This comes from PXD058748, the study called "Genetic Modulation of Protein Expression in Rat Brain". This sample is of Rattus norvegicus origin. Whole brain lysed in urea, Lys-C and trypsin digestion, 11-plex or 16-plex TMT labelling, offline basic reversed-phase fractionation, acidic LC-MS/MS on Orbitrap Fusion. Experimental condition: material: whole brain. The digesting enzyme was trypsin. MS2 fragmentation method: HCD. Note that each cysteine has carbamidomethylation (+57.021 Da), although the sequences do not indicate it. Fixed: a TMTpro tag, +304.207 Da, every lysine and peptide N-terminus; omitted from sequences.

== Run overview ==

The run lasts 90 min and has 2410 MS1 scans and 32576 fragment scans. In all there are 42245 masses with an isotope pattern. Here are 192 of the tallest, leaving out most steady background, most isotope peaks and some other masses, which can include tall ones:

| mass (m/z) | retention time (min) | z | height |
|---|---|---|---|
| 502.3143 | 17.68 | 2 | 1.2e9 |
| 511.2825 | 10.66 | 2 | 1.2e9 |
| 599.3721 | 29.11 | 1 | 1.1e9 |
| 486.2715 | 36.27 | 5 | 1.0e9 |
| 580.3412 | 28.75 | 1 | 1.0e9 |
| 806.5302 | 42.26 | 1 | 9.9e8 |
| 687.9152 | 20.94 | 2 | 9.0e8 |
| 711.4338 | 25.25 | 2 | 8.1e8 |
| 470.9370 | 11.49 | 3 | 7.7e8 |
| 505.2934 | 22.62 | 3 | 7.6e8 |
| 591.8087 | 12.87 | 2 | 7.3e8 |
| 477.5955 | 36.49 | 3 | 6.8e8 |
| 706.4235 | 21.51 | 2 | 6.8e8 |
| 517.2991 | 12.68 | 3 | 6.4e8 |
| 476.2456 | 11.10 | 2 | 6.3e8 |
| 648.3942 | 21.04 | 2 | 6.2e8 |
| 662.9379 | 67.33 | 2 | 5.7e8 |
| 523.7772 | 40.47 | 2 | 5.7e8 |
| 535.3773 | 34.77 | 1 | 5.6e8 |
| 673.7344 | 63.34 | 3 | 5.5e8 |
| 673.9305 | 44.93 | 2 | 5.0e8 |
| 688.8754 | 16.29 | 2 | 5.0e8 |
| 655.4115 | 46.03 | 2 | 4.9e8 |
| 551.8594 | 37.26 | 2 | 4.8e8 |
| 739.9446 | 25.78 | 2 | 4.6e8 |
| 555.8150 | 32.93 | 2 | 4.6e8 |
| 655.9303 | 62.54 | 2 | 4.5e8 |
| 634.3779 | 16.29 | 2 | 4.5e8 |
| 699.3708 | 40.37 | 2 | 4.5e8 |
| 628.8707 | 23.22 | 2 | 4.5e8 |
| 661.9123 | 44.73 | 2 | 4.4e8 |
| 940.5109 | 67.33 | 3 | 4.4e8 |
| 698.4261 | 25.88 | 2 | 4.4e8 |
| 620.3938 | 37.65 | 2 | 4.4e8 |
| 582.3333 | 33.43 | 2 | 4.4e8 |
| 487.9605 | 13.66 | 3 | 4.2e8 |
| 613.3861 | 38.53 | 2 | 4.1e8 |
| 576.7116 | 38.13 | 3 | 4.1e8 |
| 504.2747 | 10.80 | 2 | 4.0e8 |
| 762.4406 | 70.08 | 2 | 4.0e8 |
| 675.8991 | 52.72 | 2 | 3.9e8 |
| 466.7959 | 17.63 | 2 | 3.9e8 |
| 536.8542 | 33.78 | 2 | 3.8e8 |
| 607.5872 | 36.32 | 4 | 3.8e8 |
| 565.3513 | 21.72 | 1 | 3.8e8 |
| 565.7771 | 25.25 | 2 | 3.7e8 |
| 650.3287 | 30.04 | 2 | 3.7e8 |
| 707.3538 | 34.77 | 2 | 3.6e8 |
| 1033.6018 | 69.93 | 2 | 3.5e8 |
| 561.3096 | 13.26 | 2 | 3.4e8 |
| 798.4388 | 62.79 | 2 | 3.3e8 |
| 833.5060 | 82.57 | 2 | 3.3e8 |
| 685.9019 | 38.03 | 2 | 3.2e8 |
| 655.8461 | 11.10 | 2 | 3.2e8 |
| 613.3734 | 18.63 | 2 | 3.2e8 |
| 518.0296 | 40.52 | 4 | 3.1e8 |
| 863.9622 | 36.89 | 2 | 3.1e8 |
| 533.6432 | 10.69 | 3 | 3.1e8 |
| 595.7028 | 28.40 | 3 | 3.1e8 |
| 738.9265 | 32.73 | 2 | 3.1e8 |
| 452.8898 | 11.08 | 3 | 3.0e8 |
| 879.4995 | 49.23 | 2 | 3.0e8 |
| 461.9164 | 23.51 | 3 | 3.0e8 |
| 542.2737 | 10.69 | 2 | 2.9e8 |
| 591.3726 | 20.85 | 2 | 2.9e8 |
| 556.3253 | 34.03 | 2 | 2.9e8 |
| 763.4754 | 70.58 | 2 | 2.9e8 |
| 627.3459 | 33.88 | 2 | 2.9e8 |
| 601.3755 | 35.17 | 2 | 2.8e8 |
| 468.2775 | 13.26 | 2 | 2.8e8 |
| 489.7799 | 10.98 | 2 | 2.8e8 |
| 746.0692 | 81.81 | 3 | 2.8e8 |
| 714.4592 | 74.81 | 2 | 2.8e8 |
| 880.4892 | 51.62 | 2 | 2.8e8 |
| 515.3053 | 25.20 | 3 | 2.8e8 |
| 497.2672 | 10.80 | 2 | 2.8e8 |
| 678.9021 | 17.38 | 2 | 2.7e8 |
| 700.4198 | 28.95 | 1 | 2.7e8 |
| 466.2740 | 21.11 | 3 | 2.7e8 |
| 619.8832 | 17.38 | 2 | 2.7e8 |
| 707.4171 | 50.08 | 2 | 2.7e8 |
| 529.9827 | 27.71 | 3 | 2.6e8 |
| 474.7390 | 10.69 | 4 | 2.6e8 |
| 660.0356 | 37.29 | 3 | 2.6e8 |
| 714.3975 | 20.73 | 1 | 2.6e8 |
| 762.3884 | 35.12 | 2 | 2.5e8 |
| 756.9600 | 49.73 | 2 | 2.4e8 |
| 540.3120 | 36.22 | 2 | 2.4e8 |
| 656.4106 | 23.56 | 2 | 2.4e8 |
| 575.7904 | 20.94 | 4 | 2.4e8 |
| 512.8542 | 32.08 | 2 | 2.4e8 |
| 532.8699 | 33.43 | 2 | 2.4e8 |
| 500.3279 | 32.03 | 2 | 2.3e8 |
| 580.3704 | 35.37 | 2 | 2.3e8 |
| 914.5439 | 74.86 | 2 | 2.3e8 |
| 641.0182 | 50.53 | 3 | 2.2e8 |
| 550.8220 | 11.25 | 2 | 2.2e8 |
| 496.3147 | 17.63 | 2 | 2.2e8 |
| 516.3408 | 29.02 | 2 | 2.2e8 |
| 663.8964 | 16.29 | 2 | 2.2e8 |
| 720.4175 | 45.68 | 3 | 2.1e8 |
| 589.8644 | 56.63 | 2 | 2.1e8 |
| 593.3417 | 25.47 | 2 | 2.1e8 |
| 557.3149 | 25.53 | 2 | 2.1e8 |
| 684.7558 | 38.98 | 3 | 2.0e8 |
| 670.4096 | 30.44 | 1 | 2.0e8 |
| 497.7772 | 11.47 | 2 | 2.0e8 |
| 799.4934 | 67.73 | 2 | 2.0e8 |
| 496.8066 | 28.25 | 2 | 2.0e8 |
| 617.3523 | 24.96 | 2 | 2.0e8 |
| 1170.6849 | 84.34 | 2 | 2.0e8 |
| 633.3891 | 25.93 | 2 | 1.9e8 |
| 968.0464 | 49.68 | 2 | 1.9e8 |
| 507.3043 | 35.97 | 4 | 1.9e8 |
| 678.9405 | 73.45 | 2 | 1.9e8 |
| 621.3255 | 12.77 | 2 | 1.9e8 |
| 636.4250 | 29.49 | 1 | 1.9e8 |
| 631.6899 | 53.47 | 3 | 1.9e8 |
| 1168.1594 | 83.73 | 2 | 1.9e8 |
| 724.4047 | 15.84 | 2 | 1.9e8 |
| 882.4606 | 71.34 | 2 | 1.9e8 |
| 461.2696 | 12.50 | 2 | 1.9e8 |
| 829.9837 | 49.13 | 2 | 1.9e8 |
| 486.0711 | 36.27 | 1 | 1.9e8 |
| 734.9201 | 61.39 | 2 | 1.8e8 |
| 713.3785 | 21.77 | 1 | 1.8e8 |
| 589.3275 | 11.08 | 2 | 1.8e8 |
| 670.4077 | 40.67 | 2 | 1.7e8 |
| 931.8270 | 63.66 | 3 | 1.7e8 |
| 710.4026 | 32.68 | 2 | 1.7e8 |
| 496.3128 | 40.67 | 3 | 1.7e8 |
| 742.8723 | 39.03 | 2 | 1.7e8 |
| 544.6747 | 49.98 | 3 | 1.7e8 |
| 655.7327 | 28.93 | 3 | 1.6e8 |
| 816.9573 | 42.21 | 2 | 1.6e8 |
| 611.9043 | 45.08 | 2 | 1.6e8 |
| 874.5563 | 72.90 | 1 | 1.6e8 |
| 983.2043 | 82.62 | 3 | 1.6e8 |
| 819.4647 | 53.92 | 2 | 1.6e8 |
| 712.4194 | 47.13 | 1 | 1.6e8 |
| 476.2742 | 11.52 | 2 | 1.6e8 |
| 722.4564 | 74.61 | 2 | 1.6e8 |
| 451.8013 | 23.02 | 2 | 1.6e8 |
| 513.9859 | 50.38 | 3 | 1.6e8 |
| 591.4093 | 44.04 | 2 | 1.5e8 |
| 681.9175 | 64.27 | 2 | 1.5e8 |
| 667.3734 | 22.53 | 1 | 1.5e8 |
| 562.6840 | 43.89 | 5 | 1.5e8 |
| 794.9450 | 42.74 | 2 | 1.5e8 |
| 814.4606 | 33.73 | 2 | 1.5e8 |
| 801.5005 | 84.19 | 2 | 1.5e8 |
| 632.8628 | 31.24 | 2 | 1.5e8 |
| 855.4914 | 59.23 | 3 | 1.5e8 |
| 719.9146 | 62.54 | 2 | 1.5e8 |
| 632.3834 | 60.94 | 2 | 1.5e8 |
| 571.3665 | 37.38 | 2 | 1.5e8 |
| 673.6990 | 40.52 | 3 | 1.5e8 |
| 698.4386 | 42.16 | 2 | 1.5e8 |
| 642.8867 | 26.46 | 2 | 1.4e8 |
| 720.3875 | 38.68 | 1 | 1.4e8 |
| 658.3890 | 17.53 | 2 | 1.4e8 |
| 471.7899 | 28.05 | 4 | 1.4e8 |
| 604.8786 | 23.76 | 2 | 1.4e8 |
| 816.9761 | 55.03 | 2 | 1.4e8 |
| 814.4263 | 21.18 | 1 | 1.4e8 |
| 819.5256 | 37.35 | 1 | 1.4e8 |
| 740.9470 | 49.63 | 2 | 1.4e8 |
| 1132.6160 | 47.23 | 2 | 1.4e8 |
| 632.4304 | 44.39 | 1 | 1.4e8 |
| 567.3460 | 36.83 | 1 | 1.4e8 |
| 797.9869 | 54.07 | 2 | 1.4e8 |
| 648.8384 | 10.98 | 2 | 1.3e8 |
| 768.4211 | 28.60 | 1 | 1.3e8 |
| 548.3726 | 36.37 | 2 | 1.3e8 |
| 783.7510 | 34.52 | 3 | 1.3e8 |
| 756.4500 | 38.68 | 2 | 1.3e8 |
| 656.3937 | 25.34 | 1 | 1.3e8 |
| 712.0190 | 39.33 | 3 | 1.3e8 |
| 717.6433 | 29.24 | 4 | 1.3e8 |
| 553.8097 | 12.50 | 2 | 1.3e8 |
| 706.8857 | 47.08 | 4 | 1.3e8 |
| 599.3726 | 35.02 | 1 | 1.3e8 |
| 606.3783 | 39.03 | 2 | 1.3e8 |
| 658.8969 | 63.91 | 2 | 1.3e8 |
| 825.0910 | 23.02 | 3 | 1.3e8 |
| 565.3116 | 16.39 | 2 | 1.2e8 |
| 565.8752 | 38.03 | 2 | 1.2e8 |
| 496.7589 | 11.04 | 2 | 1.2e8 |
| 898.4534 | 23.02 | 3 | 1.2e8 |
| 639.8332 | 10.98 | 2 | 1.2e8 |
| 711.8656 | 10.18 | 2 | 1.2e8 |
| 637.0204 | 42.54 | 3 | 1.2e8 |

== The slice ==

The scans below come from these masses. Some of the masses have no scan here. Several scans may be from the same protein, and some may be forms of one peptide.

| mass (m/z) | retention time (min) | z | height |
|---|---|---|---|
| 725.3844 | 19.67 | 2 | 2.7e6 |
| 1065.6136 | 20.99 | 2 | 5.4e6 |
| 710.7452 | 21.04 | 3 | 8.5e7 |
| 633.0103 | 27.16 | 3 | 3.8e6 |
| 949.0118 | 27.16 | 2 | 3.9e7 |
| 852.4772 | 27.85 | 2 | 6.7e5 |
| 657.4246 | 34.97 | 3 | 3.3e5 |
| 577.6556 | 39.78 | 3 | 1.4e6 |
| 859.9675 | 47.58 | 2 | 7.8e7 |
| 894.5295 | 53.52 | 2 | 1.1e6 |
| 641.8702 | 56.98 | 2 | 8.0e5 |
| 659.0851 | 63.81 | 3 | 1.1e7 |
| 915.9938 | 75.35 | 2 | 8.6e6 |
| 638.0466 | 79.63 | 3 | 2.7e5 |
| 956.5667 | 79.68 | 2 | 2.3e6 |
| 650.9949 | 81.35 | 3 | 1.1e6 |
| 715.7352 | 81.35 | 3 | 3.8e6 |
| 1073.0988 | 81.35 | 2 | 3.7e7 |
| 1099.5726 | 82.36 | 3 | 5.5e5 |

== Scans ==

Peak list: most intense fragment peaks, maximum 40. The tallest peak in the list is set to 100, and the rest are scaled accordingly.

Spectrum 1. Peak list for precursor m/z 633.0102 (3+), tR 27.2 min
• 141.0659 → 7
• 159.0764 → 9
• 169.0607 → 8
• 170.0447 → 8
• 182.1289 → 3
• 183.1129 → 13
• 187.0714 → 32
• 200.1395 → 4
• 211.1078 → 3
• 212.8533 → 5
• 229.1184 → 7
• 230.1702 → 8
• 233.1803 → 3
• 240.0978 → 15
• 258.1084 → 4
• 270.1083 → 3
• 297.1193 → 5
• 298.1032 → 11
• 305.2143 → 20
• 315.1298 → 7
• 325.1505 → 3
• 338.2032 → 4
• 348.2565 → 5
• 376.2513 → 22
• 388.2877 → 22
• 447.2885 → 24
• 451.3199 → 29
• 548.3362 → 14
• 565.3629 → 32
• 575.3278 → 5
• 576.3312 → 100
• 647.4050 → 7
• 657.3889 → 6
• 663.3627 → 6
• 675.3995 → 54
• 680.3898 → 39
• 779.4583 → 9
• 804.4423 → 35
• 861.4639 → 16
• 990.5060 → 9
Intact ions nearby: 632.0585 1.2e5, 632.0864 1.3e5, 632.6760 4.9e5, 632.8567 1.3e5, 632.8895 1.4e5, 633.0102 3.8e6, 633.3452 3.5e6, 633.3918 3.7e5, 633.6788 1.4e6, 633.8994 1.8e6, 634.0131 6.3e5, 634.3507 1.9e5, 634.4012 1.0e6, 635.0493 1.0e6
Proposed peptide: AAEVEGEQVDNK [99%]
Assigned peaks: 576.3312 [b3]; 675.3995 [b4]; 680.3898 [y3]; 804.4423 [b5]; 187.0714 [EG internal]; 565.3629 [y2]; 451.3199 [y1]; 447.2885 [b2]; 376.2513 [b1]; 305.2143 [intact tag]; 861.4639 [b6]; 240.0978 [EQ-H2O internal]; 548.3362 [a3]; 159.0764 [EG-CO internal]; 779.4583 [y4]; 990.5060 [b7]; 169.0607 [EG-H2O internal]; 647.4050 [a4]; 315.1298 [GEQ internal]; 229.1184 [EV internal]; 663.3627 [y3-NH3]; 657.3889 [b4-H2O]; 297.1193 [GEQ-H2O internal]; 348.2565 [a1]; 258.1084 [EQ internal]; 211.1078 [EV-H2O internal]

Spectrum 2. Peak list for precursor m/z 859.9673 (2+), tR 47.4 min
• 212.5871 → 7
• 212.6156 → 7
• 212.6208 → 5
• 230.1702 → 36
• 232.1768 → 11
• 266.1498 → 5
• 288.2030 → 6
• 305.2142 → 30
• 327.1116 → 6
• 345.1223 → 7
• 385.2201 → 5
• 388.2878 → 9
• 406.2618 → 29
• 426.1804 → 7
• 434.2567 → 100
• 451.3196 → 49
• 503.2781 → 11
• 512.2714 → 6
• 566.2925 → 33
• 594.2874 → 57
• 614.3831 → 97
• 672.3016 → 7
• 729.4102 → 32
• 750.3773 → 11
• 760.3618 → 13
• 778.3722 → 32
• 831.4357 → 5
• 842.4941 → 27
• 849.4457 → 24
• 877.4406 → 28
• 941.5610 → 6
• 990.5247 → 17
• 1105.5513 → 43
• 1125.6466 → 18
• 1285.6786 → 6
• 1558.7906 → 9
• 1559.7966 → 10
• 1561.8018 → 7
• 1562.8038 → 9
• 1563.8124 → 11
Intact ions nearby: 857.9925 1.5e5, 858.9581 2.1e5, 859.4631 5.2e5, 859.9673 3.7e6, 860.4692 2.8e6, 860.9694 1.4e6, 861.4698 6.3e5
Proposed peptide: ECPSVLDYK [99%]
Assigned peaks: 434.2567 [b1]; 614.3831 [y2]; 594.2874 [b2]; 451.3196 [y1]; 1105.5513 [b7]; 566.2925 [a2]; 778.3722 [b4]; 729.4102 [y3]; 305.2142 [intact tag]; 406.2618 [a1]; 877.4406 [b5]; 842.4941 [y4]; 849.4457 [a5]; 1125.6466 [y7]; 990.5247 [b6]; 760.3618 [b4-H2O]; 750.3773 [a4]; 345.1223 [CPS internal]; 512.2714 [PSVLD internal]; 327.1116 [CPS-H2O internal]; 941.5610 [y5]; 1285.6786 [y8]

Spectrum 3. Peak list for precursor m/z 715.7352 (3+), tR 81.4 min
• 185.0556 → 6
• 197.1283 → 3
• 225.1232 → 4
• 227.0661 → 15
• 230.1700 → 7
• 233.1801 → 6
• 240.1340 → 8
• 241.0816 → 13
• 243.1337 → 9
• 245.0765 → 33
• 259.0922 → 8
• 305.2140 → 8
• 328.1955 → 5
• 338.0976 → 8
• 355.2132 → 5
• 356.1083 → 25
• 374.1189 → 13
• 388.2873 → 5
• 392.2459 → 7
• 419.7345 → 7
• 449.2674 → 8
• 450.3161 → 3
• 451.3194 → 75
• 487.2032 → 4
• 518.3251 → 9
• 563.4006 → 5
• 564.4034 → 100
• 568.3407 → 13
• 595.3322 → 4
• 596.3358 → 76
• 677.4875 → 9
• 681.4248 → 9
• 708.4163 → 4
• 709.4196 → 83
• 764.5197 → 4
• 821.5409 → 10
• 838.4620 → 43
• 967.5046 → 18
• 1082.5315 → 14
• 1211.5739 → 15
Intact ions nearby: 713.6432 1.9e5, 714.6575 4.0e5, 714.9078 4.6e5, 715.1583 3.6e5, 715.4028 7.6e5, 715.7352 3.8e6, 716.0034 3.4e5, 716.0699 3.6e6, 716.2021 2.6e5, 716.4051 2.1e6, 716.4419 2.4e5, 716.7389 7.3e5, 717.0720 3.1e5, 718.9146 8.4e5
Proposed peptide: SGFIEEDELGSILK [99%]
Assigned peaks: 564.4034 [y2]; 709.4196 [b4]; 596.3358 [b3]; 451.3194 [y1]; 838.4620 [b5]; 245.0765 [ED internal]; 356.1083 [EED-H2O internal]; 967.5046 [b6]; 1211.5739 [b8]; 227.0661 [ED-H2O internal]; 1082.5315 [b7]; 374.1189 [EED internal]; 241.0816 [EE-H2O internal]; 568.3407 [a3]; 821.5409 [y5]; 681.4248 [a4]; 243.1337 [IE internal]; 677.4875 [y3]; 449.2674 [b2]; 305.2140 [intact tag]; 259.0922 [EE internal]; 392.2459 [b1]; 764.5197 [y4]; 487.2032 [IEED internal]; 225.1232 [IE-H2O internal]

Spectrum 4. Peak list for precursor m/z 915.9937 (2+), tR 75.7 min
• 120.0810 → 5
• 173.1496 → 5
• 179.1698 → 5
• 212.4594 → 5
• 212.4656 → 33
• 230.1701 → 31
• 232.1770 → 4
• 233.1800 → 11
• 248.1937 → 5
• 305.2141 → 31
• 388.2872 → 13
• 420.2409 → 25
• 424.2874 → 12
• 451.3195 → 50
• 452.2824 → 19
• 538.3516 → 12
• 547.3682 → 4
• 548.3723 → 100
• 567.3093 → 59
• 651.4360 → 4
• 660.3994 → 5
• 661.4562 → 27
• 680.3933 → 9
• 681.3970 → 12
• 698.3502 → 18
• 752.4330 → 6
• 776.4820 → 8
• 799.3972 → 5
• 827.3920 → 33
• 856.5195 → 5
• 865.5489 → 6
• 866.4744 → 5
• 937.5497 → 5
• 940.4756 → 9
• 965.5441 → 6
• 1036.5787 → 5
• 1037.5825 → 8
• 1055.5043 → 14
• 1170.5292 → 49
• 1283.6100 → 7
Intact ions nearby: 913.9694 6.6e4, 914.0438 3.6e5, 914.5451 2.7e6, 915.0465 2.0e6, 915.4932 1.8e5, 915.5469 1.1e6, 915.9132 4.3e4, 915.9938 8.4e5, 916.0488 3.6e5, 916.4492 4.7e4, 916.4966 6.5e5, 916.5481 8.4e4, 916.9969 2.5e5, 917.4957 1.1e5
Proposed peptide: FDMELDDLPK [99%]
Assigned peaks: 548.3723 [y2]; 567.3093 [b2]; 451.3195 [y1]; 1170.5292 [b7]; 827.3920 [b4]; 305.2141 [intact tag]; 661.4562 [y3]; 452.2824 [b1]; 698.3502 [b3]; 1055.5043 [b6]; 424.2874 [a1]; 940.4756 [b5]; 776.4820 [y4]; 1283.6100 [b8]; 120.0810 [imm(F)]; 799.3972 [a4]

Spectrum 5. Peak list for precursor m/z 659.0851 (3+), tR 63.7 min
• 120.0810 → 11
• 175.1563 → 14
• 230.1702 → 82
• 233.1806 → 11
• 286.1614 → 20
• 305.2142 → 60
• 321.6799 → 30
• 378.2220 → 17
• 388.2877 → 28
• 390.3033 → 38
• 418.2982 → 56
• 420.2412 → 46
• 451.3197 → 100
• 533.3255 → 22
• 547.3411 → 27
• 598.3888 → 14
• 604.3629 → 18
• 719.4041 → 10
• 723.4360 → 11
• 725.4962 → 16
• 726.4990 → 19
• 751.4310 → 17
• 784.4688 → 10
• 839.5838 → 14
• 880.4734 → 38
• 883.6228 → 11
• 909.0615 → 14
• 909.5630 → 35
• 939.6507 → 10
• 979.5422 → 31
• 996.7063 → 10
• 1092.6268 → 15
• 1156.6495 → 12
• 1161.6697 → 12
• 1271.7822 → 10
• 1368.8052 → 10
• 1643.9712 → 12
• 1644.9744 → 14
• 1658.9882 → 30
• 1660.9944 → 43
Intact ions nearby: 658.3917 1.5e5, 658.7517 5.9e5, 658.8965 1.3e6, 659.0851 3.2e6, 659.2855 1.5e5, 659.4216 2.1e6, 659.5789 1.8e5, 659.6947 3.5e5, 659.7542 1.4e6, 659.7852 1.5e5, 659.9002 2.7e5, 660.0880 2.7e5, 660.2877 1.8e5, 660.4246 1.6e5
Proposed peptide: IEGFEVLKK [99%]
Assigned peaks: 451.3197 [y1]; 305.2142 [intact tag]; 418.2982 [b1]; 390.3033 [a1]; 880.4734 [b5]; 979.5422 [b6]; 547.3411 [b2]; 604.3629 [b3]; 751.4310 [b4]; 1092.6268 [b7]; 723.4360 [a4]; 883.6228 [y2]; 120.0810 [imm(F)]; 996.7063 [y3]

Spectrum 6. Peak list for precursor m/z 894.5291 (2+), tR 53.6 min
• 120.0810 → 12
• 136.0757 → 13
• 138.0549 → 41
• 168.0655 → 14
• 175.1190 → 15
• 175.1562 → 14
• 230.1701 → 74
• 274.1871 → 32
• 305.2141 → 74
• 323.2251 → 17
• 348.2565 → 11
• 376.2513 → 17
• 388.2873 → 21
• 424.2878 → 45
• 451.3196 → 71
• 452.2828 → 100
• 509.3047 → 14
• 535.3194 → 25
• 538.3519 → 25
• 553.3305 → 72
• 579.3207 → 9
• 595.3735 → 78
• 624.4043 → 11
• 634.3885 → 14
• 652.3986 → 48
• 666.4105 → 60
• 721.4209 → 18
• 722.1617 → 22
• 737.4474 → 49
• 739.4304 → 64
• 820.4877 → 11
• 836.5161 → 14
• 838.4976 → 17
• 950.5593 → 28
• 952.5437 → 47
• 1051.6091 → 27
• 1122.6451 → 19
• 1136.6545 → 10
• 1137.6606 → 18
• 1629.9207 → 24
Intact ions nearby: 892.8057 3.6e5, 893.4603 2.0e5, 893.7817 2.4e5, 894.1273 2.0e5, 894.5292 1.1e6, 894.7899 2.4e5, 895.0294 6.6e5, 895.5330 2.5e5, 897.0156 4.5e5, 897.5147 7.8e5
Proposed peptide: FTVSVNVAAGSK [99%]
Assigned peaks: 452.2828 [b1]; 595.3735 [y3]; 305.2141 [intact tag]; 553.3305 [b2]; 451.3196 [y1]; 739.4304 [b4]; 666.4105 [y4]; 737.4474 [y5]; 652.3986 [b3]; 952.5437 [b6]; 424.2878 [a1]; 950.5593 [y7]; 1051.6091 [b7]; 535.3194 [b2-H2O]; 538.3519 [y2]; 1122.6451 [b8]; 721.4209 [b4-H2O]; 838.4976 [b5]; 634.3885 [b3-H2O]; 836.5161 [y6]; 120.0810 [imm(F)]; 820.4877 [b5-H2O]; 624.4043 [a3]; 1136.6545 [y9]

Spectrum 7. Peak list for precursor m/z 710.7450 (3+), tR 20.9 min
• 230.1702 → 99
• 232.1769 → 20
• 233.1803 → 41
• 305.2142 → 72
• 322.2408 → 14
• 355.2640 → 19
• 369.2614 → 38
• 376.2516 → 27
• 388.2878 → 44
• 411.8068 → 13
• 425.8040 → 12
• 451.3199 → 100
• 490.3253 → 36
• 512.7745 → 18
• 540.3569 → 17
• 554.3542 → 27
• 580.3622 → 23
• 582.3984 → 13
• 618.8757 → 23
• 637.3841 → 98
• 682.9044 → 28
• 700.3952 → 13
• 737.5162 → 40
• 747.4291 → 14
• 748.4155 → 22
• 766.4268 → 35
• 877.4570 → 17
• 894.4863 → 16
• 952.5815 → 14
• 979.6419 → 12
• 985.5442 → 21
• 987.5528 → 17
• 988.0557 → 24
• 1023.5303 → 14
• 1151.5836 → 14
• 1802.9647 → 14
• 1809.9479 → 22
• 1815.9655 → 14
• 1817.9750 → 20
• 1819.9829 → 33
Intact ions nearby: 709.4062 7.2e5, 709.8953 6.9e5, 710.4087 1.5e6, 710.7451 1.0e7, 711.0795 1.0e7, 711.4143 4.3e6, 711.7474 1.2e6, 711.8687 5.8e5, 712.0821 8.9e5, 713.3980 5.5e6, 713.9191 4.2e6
Proposed peptide: KLEQEQEGEK [99%]
Assigned peaks: 451.3199 [y1]; 637.3841 [y3]; 305.2142 [intact tag]; 737.5162 [b1]; 369.2614 [b1^2+]; 490.3253 [b3^2+]; 766.4268 [y4]; 682.9044 [b6^2+]; 554.3542 [b4^2+]; 580.3622 [y2]; 618.8757 [b5^2+]; 748.4155 [y4-H2O]; 877.4570 [y5-NH3]; 894.4863 [y5]; 747.4291 [b7^2+]; 1023.5303 [y6]; 1151.5836 [y7]; 425.8040 [b2^2+]; 979.6419 [b3]

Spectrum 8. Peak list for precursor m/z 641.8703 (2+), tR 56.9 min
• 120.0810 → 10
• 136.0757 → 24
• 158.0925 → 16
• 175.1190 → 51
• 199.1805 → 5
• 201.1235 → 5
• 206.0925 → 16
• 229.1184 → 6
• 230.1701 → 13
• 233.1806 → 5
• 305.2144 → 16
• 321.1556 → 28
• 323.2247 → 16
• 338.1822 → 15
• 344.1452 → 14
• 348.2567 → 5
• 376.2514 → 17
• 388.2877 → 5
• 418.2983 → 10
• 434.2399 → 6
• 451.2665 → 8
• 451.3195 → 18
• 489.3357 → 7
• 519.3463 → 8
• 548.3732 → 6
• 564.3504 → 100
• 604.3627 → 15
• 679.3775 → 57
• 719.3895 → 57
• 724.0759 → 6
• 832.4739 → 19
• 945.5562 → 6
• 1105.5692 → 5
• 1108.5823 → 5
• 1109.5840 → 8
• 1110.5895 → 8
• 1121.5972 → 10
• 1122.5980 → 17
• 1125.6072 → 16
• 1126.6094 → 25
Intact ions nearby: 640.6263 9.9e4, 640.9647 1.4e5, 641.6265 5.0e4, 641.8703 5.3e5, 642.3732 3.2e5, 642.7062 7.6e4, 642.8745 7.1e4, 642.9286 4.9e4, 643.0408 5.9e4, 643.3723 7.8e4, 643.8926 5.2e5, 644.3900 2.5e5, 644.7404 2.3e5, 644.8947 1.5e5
Proposed peptide: ALDDIIYR [99%]
Assigned peaks: 564.3504 [y4]; 679.3775 [y5]; 719.3895 [b4]; 175.1190 [y1]; 321.1556 [y2-NH3]; 136.0757 [imm(Y)]; 832.4739 [b5]; 376.2514 [b1]; 158.0925 [y1-NH3]; 305.2144 [intact tag]; 338.1822 [y2]; 604.3627 [b3]; 344.1452 [LDD internal]; 451.2665 [y3]; 489.3357 [b2]; 434.2399 [y3-NH3]; 945.5562 [b6]; 229.1184 [LD internal]; 348.2567 [a1]; 201.1235 [LD-CO internal]

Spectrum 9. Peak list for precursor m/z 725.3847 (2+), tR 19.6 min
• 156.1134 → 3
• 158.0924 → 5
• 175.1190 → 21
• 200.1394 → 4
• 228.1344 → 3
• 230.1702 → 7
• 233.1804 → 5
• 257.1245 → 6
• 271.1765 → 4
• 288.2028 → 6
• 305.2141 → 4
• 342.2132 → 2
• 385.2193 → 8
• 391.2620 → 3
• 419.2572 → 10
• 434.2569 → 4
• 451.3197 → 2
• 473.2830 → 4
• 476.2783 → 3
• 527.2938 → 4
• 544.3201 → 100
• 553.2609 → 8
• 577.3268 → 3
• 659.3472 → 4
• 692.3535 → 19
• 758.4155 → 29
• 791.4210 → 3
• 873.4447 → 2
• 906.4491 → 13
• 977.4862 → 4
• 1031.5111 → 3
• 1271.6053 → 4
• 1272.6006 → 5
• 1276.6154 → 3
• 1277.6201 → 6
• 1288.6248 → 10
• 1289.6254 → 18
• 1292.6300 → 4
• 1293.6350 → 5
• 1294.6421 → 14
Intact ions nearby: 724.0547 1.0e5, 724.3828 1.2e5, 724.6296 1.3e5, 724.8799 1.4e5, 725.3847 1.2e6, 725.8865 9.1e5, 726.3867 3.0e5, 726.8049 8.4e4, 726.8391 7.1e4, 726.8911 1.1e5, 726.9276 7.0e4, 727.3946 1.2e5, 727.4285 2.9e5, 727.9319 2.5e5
Proposed peptide: NGTDVDAANLR [99%]
Assigned peaks: 544.3201 [y5]; 758.4155 [y7]; 175.1190 [y1]; 692.3535 [b4]; 906.4491 [b6]; 419.2572 [b1]; 385.2193 [y3-NH3]; 288.2028 [y2]; 257.1245 [AAN internal]; 158.0924 [y1-NH3]; 527.2938 [y5-NH3]; 977.4862 [b7]; 659.3472 [y6]; 305.2141 [intact tag]; 271.1765 [y2-NH3]; 200.1394 [NL-CO internal]; 473.2830 [y4]; 228.1344 [NL internal]; 1031.5111 [y10]; 577.3268 [b3]; 391.2620 [a1]; 476.2783 [b2]; 791.4210 [b5]; 873.4447 [y8]

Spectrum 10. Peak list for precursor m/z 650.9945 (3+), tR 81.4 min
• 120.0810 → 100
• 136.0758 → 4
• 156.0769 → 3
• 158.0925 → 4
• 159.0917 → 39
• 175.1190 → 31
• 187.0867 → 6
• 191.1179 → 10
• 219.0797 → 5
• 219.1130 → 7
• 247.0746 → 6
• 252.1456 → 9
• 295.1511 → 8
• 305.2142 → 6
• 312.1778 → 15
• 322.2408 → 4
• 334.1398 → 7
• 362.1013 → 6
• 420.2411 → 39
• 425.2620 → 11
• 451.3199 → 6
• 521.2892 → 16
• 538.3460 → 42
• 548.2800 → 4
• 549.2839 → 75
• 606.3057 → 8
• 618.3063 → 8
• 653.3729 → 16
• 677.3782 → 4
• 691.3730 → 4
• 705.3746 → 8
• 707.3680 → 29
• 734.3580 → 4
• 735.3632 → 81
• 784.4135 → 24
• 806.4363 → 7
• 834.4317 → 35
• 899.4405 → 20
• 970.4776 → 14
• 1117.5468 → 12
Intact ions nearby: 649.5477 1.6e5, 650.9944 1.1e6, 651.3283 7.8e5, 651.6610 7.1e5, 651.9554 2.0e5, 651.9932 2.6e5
Proposed peptide: DEWVFADMDLLHR [99%]
Assigned peaks: 120.0810 [imm(F)]; 735.3632 [b3]; 549.2839 [b2]; 538.3460 [y4]; 159.0917 [imm(W)]; 420.2411 [b1]; 834.4317 [b4]; 175.1190 [y1]; 707.3680 [a3]; 784.4135 [y6]; 899.4405 [y7]; 653.3729 [y5]; 521.2892 [a2]; 312.1778 [y2]; 970.4776 [y8]; 1117.5468 [y9]; 425.2620 [y3]; 191.1179 [FA-CO internal]; 295.1511 [y2-NH3]; 334.1398 [FAD internal]; 219.1130 [FA internal]; 806.4363 [a4]; 362.1013 [DMD internal]; 247.0746 [DM internal]; 305.2142 [intact tag]; 219.0797 [DM-CO internal]; 158.0925 [y1-NH3]

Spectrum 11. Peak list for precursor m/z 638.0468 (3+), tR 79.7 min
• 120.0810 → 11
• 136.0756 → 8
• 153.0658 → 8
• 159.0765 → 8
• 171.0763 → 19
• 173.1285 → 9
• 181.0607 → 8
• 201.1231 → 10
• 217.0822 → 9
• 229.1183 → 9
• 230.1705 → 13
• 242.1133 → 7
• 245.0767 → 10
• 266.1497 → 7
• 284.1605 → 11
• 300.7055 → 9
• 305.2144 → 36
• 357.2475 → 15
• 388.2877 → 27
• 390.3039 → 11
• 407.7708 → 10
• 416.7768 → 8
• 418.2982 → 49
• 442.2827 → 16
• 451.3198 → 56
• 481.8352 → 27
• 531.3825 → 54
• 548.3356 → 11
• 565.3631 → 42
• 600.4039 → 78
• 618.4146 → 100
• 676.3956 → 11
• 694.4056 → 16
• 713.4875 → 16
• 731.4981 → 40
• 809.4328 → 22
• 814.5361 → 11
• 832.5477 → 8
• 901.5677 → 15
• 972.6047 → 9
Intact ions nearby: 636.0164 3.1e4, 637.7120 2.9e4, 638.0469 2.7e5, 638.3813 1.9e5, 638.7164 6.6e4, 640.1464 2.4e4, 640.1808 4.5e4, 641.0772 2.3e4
Proposed peptide: LISLTSALDENK [99%]
Assigned peaks: 618.4146 [b3]; 600.4039 [b3-H2O]; 451.3198 [y1]; 531.3825 [b2]; 418.2982 [b1]; 565.3631 [y2]; 731.4981 [b4]; 305.2144 [intact tag]; 809.4328 [y4]; 713.4875 [b4-H2O]; 694.4056 [y3]; 901.5677 [b6-H2O]; 676.3956 [y3-H2O]; 814.5361 [b5-H2O]; 548.3356 [y2-NH3]; 390.3039 [a1]; 245.0767 [DE internal]; 201.1231 [IS internal]; 229.1183 [LD internal]; 173.1285 [IS-CO internal]; 217.0822 [DE-CO internal]; 972.6047 [b7-H2O]; 832.5477 [b5]; 159.0765 [SA internal]

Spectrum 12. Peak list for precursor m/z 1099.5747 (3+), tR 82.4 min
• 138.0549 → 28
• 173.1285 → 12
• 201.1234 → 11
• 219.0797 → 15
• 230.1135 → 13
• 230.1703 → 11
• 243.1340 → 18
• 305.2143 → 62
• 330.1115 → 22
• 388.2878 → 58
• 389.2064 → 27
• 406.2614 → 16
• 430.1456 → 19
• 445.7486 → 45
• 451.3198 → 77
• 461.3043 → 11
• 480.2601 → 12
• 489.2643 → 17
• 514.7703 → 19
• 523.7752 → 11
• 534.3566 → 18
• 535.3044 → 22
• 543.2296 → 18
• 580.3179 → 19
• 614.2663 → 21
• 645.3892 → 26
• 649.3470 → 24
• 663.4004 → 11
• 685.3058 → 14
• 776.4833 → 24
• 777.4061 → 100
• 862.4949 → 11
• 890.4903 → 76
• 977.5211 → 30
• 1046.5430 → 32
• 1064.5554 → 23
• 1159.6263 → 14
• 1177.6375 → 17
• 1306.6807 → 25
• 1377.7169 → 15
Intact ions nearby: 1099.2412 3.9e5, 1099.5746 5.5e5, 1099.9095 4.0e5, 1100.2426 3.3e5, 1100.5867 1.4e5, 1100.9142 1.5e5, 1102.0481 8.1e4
Proposed peptide: TENQISSLEAM(ox)VQSIEFTQIEM(ox)K [90%]
Assigned peaks: 777.4061 [b4]; 451.3198 [y1]; 890.4903 [b5]; 305.2143 [intact tag]; 1046.5430 [b7-H2O]; 977.5211 [b6]; 1306.6807 [b9]; 649.3470 [b3]; 776.4833 [y4-CH4SO]; 1064.5554 [b7]; 535.3044 [b2]; 243.1340 [LE internal]; 534.3566 [y2-CH4SO]; 1177.6375 [b8]; 406.2614 [b1]; 1377.7169 [b10]; 219.0797 [AM(ox) internal]; 1159.6263 [b8-H2O]; 230.1135 [TQ internal]; 173.1285 [IS-CO internal]; 201.1234 [IS internal]; 663.4004 [y3-CH4SO]; 862.4949 [a5]

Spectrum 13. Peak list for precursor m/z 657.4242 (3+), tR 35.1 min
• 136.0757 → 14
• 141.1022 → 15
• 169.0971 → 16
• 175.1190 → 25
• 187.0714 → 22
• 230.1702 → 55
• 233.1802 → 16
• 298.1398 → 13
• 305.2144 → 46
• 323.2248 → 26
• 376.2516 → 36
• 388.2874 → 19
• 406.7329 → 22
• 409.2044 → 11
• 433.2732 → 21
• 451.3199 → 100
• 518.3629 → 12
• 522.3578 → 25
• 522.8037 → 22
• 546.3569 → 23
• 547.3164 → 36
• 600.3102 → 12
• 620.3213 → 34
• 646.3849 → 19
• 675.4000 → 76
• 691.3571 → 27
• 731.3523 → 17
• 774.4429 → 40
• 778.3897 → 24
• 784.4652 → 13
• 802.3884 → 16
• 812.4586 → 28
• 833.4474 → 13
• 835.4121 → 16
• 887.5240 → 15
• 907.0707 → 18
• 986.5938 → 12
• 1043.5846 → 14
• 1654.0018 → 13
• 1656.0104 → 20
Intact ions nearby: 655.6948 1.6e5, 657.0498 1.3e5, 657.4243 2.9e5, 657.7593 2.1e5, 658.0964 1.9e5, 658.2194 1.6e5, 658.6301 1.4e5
Proposed peptide: GGQVQIVTKK [99%]
Assigned peaks: 451.3199 [y1]; 305.2144 [intact tag]; 774.4429 [b5]; 547.3164 [b3]; 646.3849 [b4]; 887.5240 [b6]; 986.5938 [b7]

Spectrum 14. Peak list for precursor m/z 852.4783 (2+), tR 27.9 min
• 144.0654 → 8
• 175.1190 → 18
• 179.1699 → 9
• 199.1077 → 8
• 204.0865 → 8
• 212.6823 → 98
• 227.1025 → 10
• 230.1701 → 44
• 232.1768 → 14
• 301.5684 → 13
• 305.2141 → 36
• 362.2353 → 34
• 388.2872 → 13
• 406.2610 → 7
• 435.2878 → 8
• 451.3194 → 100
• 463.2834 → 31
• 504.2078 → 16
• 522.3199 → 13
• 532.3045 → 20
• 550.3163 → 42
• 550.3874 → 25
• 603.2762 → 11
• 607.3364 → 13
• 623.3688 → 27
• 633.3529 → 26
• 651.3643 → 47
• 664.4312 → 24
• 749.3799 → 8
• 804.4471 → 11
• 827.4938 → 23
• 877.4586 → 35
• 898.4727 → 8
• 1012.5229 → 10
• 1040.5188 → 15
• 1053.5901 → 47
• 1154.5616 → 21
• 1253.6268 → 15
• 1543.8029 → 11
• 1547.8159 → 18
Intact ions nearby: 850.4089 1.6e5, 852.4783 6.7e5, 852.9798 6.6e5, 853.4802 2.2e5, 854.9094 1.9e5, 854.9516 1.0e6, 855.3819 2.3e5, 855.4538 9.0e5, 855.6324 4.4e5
Proposed peptide: GTSTPEYNVK [99%]
Assigned peaks: 451.3194 [y1]; 1053.5901 [y6]; 651.3643 [b4]; 550.3163 [b3]; 305.2141 [intact tag]; 877.4586 [b6]; 362.2353 [b1]; 463.2834 [b2]; 623.3688 [a4]; 633.3529 [b4-H2O]; 550.3874 [y2]; 664.4312 [y3]; 827.4938 [y4]; 1154.5616 [b8]; 532.3045 [b3-H2O]; 504.2078 [PEYN internal]; 1040.5188 [b7]; 1253.6268 [b9]; 522.3199 [a3]; 603.2762 [PEYNV internal]; 1012.5229 [a7]; 227.1025 [PE internal]; 435.2878 [a2]; 199.1077 [TP internal]

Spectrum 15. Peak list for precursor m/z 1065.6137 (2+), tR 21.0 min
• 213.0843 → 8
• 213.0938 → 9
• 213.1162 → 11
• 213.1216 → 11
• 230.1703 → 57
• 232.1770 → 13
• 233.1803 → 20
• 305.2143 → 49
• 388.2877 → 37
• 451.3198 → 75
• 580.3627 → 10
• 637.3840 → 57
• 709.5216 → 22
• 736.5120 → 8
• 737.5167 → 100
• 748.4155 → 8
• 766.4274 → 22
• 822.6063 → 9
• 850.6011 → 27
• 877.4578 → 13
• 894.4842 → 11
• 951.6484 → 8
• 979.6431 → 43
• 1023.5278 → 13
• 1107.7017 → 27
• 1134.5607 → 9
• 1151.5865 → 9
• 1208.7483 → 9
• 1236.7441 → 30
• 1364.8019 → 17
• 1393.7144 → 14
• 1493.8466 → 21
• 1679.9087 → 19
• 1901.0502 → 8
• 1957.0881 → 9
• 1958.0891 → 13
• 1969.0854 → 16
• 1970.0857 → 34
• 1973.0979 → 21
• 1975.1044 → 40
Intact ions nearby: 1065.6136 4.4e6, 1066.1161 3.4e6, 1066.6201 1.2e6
Same neutral mass as scan 7, at another charge and at about the same time. The peaks in common include scan 7's b3, y1, y2, y3, y4, y5, y6 and y7.
Proposed peptide: KLEQEQEGEK [99%]
Assigned peaks: 737.5167 [b1]; 451.3198 [y1]; 637.3840 [y3]; 305.2143 [intact tag]; 979.6431 [b3]; 1236.7441 [b5]; 1107.7017 [b4]; 850.6011 [b2]; 766.4274 [y4]; 709.5216 [a1]; 1493.8466 [b7]; 1679.9087 [b9]; 1364.8019 [b6]; 1393.7144 [y9]; 877.4578 [y5-NH3]; 1023.5278 [y6]; 894.4842 [y5]; 580.3627 [y2]; 1208.7483 [a5]; 1151.5865 [y7]; 1134.5607 [y7-NH3]; 822.6063 [a2]; 951.6484 [a3]; 748.4155 [y4-H2O]

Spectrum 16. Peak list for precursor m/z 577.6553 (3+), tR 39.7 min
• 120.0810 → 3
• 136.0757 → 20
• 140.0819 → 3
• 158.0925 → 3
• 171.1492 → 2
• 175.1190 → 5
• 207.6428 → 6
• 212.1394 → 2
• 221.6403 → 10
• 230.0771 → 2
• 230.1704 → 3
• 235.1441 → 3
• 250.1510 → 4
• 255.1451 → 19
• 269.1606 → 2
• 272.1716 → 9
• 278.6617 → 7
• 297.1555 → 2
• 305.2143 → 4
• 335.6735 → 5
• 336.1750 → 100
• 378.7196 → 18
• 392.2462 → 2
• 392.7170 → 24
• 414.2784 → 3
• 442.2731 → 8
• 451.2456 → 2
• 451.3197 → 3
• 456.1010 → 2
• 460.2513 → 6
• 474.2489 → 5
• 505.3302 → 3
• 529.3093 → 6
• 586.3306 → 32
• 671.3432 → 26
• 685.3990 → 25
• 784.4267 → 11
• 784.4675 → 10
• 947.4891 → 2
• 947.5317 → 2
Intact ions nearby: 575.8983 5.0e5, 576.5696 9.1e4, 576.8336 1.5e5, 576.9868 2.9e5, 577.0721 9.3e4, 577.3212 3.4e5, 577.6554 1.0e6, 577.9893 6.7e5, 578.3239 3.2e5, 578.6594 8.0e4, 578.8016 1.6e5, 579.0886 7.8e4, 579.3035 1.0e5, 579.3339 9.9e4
Proposed peptide: HGGDLYVVGGSIPR [99%]
Assigned peaks: 336.1750 [b4^2+]; 586.3306 [y6]; 671.3432 [b4]; 685.3990 [y7]; 392.7170 [b5^2+]; 136.0757 [imm(Y)]; 255.1451 [y2-NH3]; 784.4267 [b5]; 784.4675 [y8]; 221.6403 [b1^2+]; 272.1716 [y2]; 442.2731 [b1]; 278.6617 [b3^2+]; 529.3093 [y5]; 474.2489 [b6^2+]; 175.1190 [y1]; 250.1510 [b2^2+]; 305.2143 [intact tag]; 158.0925 [y1-NH3]; 414.2784 [a1]; 947.4891 [b6]; 947.5317 [y9]; 230.0771 [GGD internal]

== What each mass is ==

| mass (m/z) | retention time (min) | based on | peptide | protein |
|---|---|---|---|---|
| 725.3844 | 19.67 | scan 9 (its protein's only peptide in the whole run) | NGTDVDAANLR | Casp3 (rests on one peptide) |
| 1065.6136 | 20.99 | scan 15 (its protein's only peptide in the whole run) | KLEQEQEGEK | Add2 (rests on one peptide) |
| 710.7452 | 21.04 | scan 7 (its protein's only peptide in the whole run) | KLEQEQEGEK | Add2 (rests on one peptide) |
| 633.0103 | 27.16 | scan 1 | AAEVEGEQVDNK | Letm1 |
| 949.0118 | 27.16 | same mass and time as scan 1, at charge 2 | AAEVEGEQVDNK | Letm1 |
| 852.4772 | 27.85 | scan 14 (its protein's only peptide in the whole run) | GTSTPEYNVK | Capn5 (rests on one peptide) |
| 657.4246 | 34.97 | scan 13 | GGQVQIVTKK | a variant or close relative of Map2 |
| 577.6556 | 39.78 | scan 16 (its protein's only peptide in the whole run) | HGGDLYVVGGSIPR | Kbtbd4 (rests on one peptide) |
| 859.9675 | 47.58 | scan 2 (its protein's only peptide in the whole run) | ECPSVLDYK | Psat1 (rests on one peptide) |
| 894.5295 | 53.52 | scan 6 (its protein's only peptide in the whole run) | FTVSVNVAAGSK | Itih3 (rests on one peptide) |
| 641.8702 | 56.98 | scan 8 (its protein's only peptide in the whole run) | ALDDIIYR | Hycc1 (rests on one peptide) |
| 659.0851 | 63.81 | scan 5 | IEGFEVLKK | Ppp1r7 |
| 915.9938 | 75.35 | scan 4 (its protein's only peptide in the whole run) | FDMELDDLPK | Mapk1 (or a close relative) (rests on one peptide) |
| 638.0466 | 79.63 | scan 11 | LISLTSALDENK | Letm1 |
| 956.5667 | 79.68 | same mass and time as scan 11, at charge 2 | LISLTSALDENK | Letm1 |
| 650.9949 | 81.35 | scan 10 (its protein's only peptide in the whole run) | DEWVFADMDLLHR | Pcnx3 (rests on one peptide) |
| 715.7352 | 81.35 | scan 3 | SGFIEEDELGSILK | Pvalb |
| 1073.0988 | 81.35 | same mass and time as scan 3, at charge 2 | SGFIEEDELGSILK | Pvalb |
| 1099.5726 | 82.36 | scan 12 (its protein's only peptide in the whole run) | TENQISSLEAM(ox)VQSIEFTQIEM(ox)K | Chmp6 (rests on one peptide) |

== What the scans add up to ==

- Scans 1 and 11: 2 peptides of Mitochondrial proton/calcium exchanger protein (Letm1, Q5XIN6). These scans cover residues 451-462 and 668-679 of its 739 residues.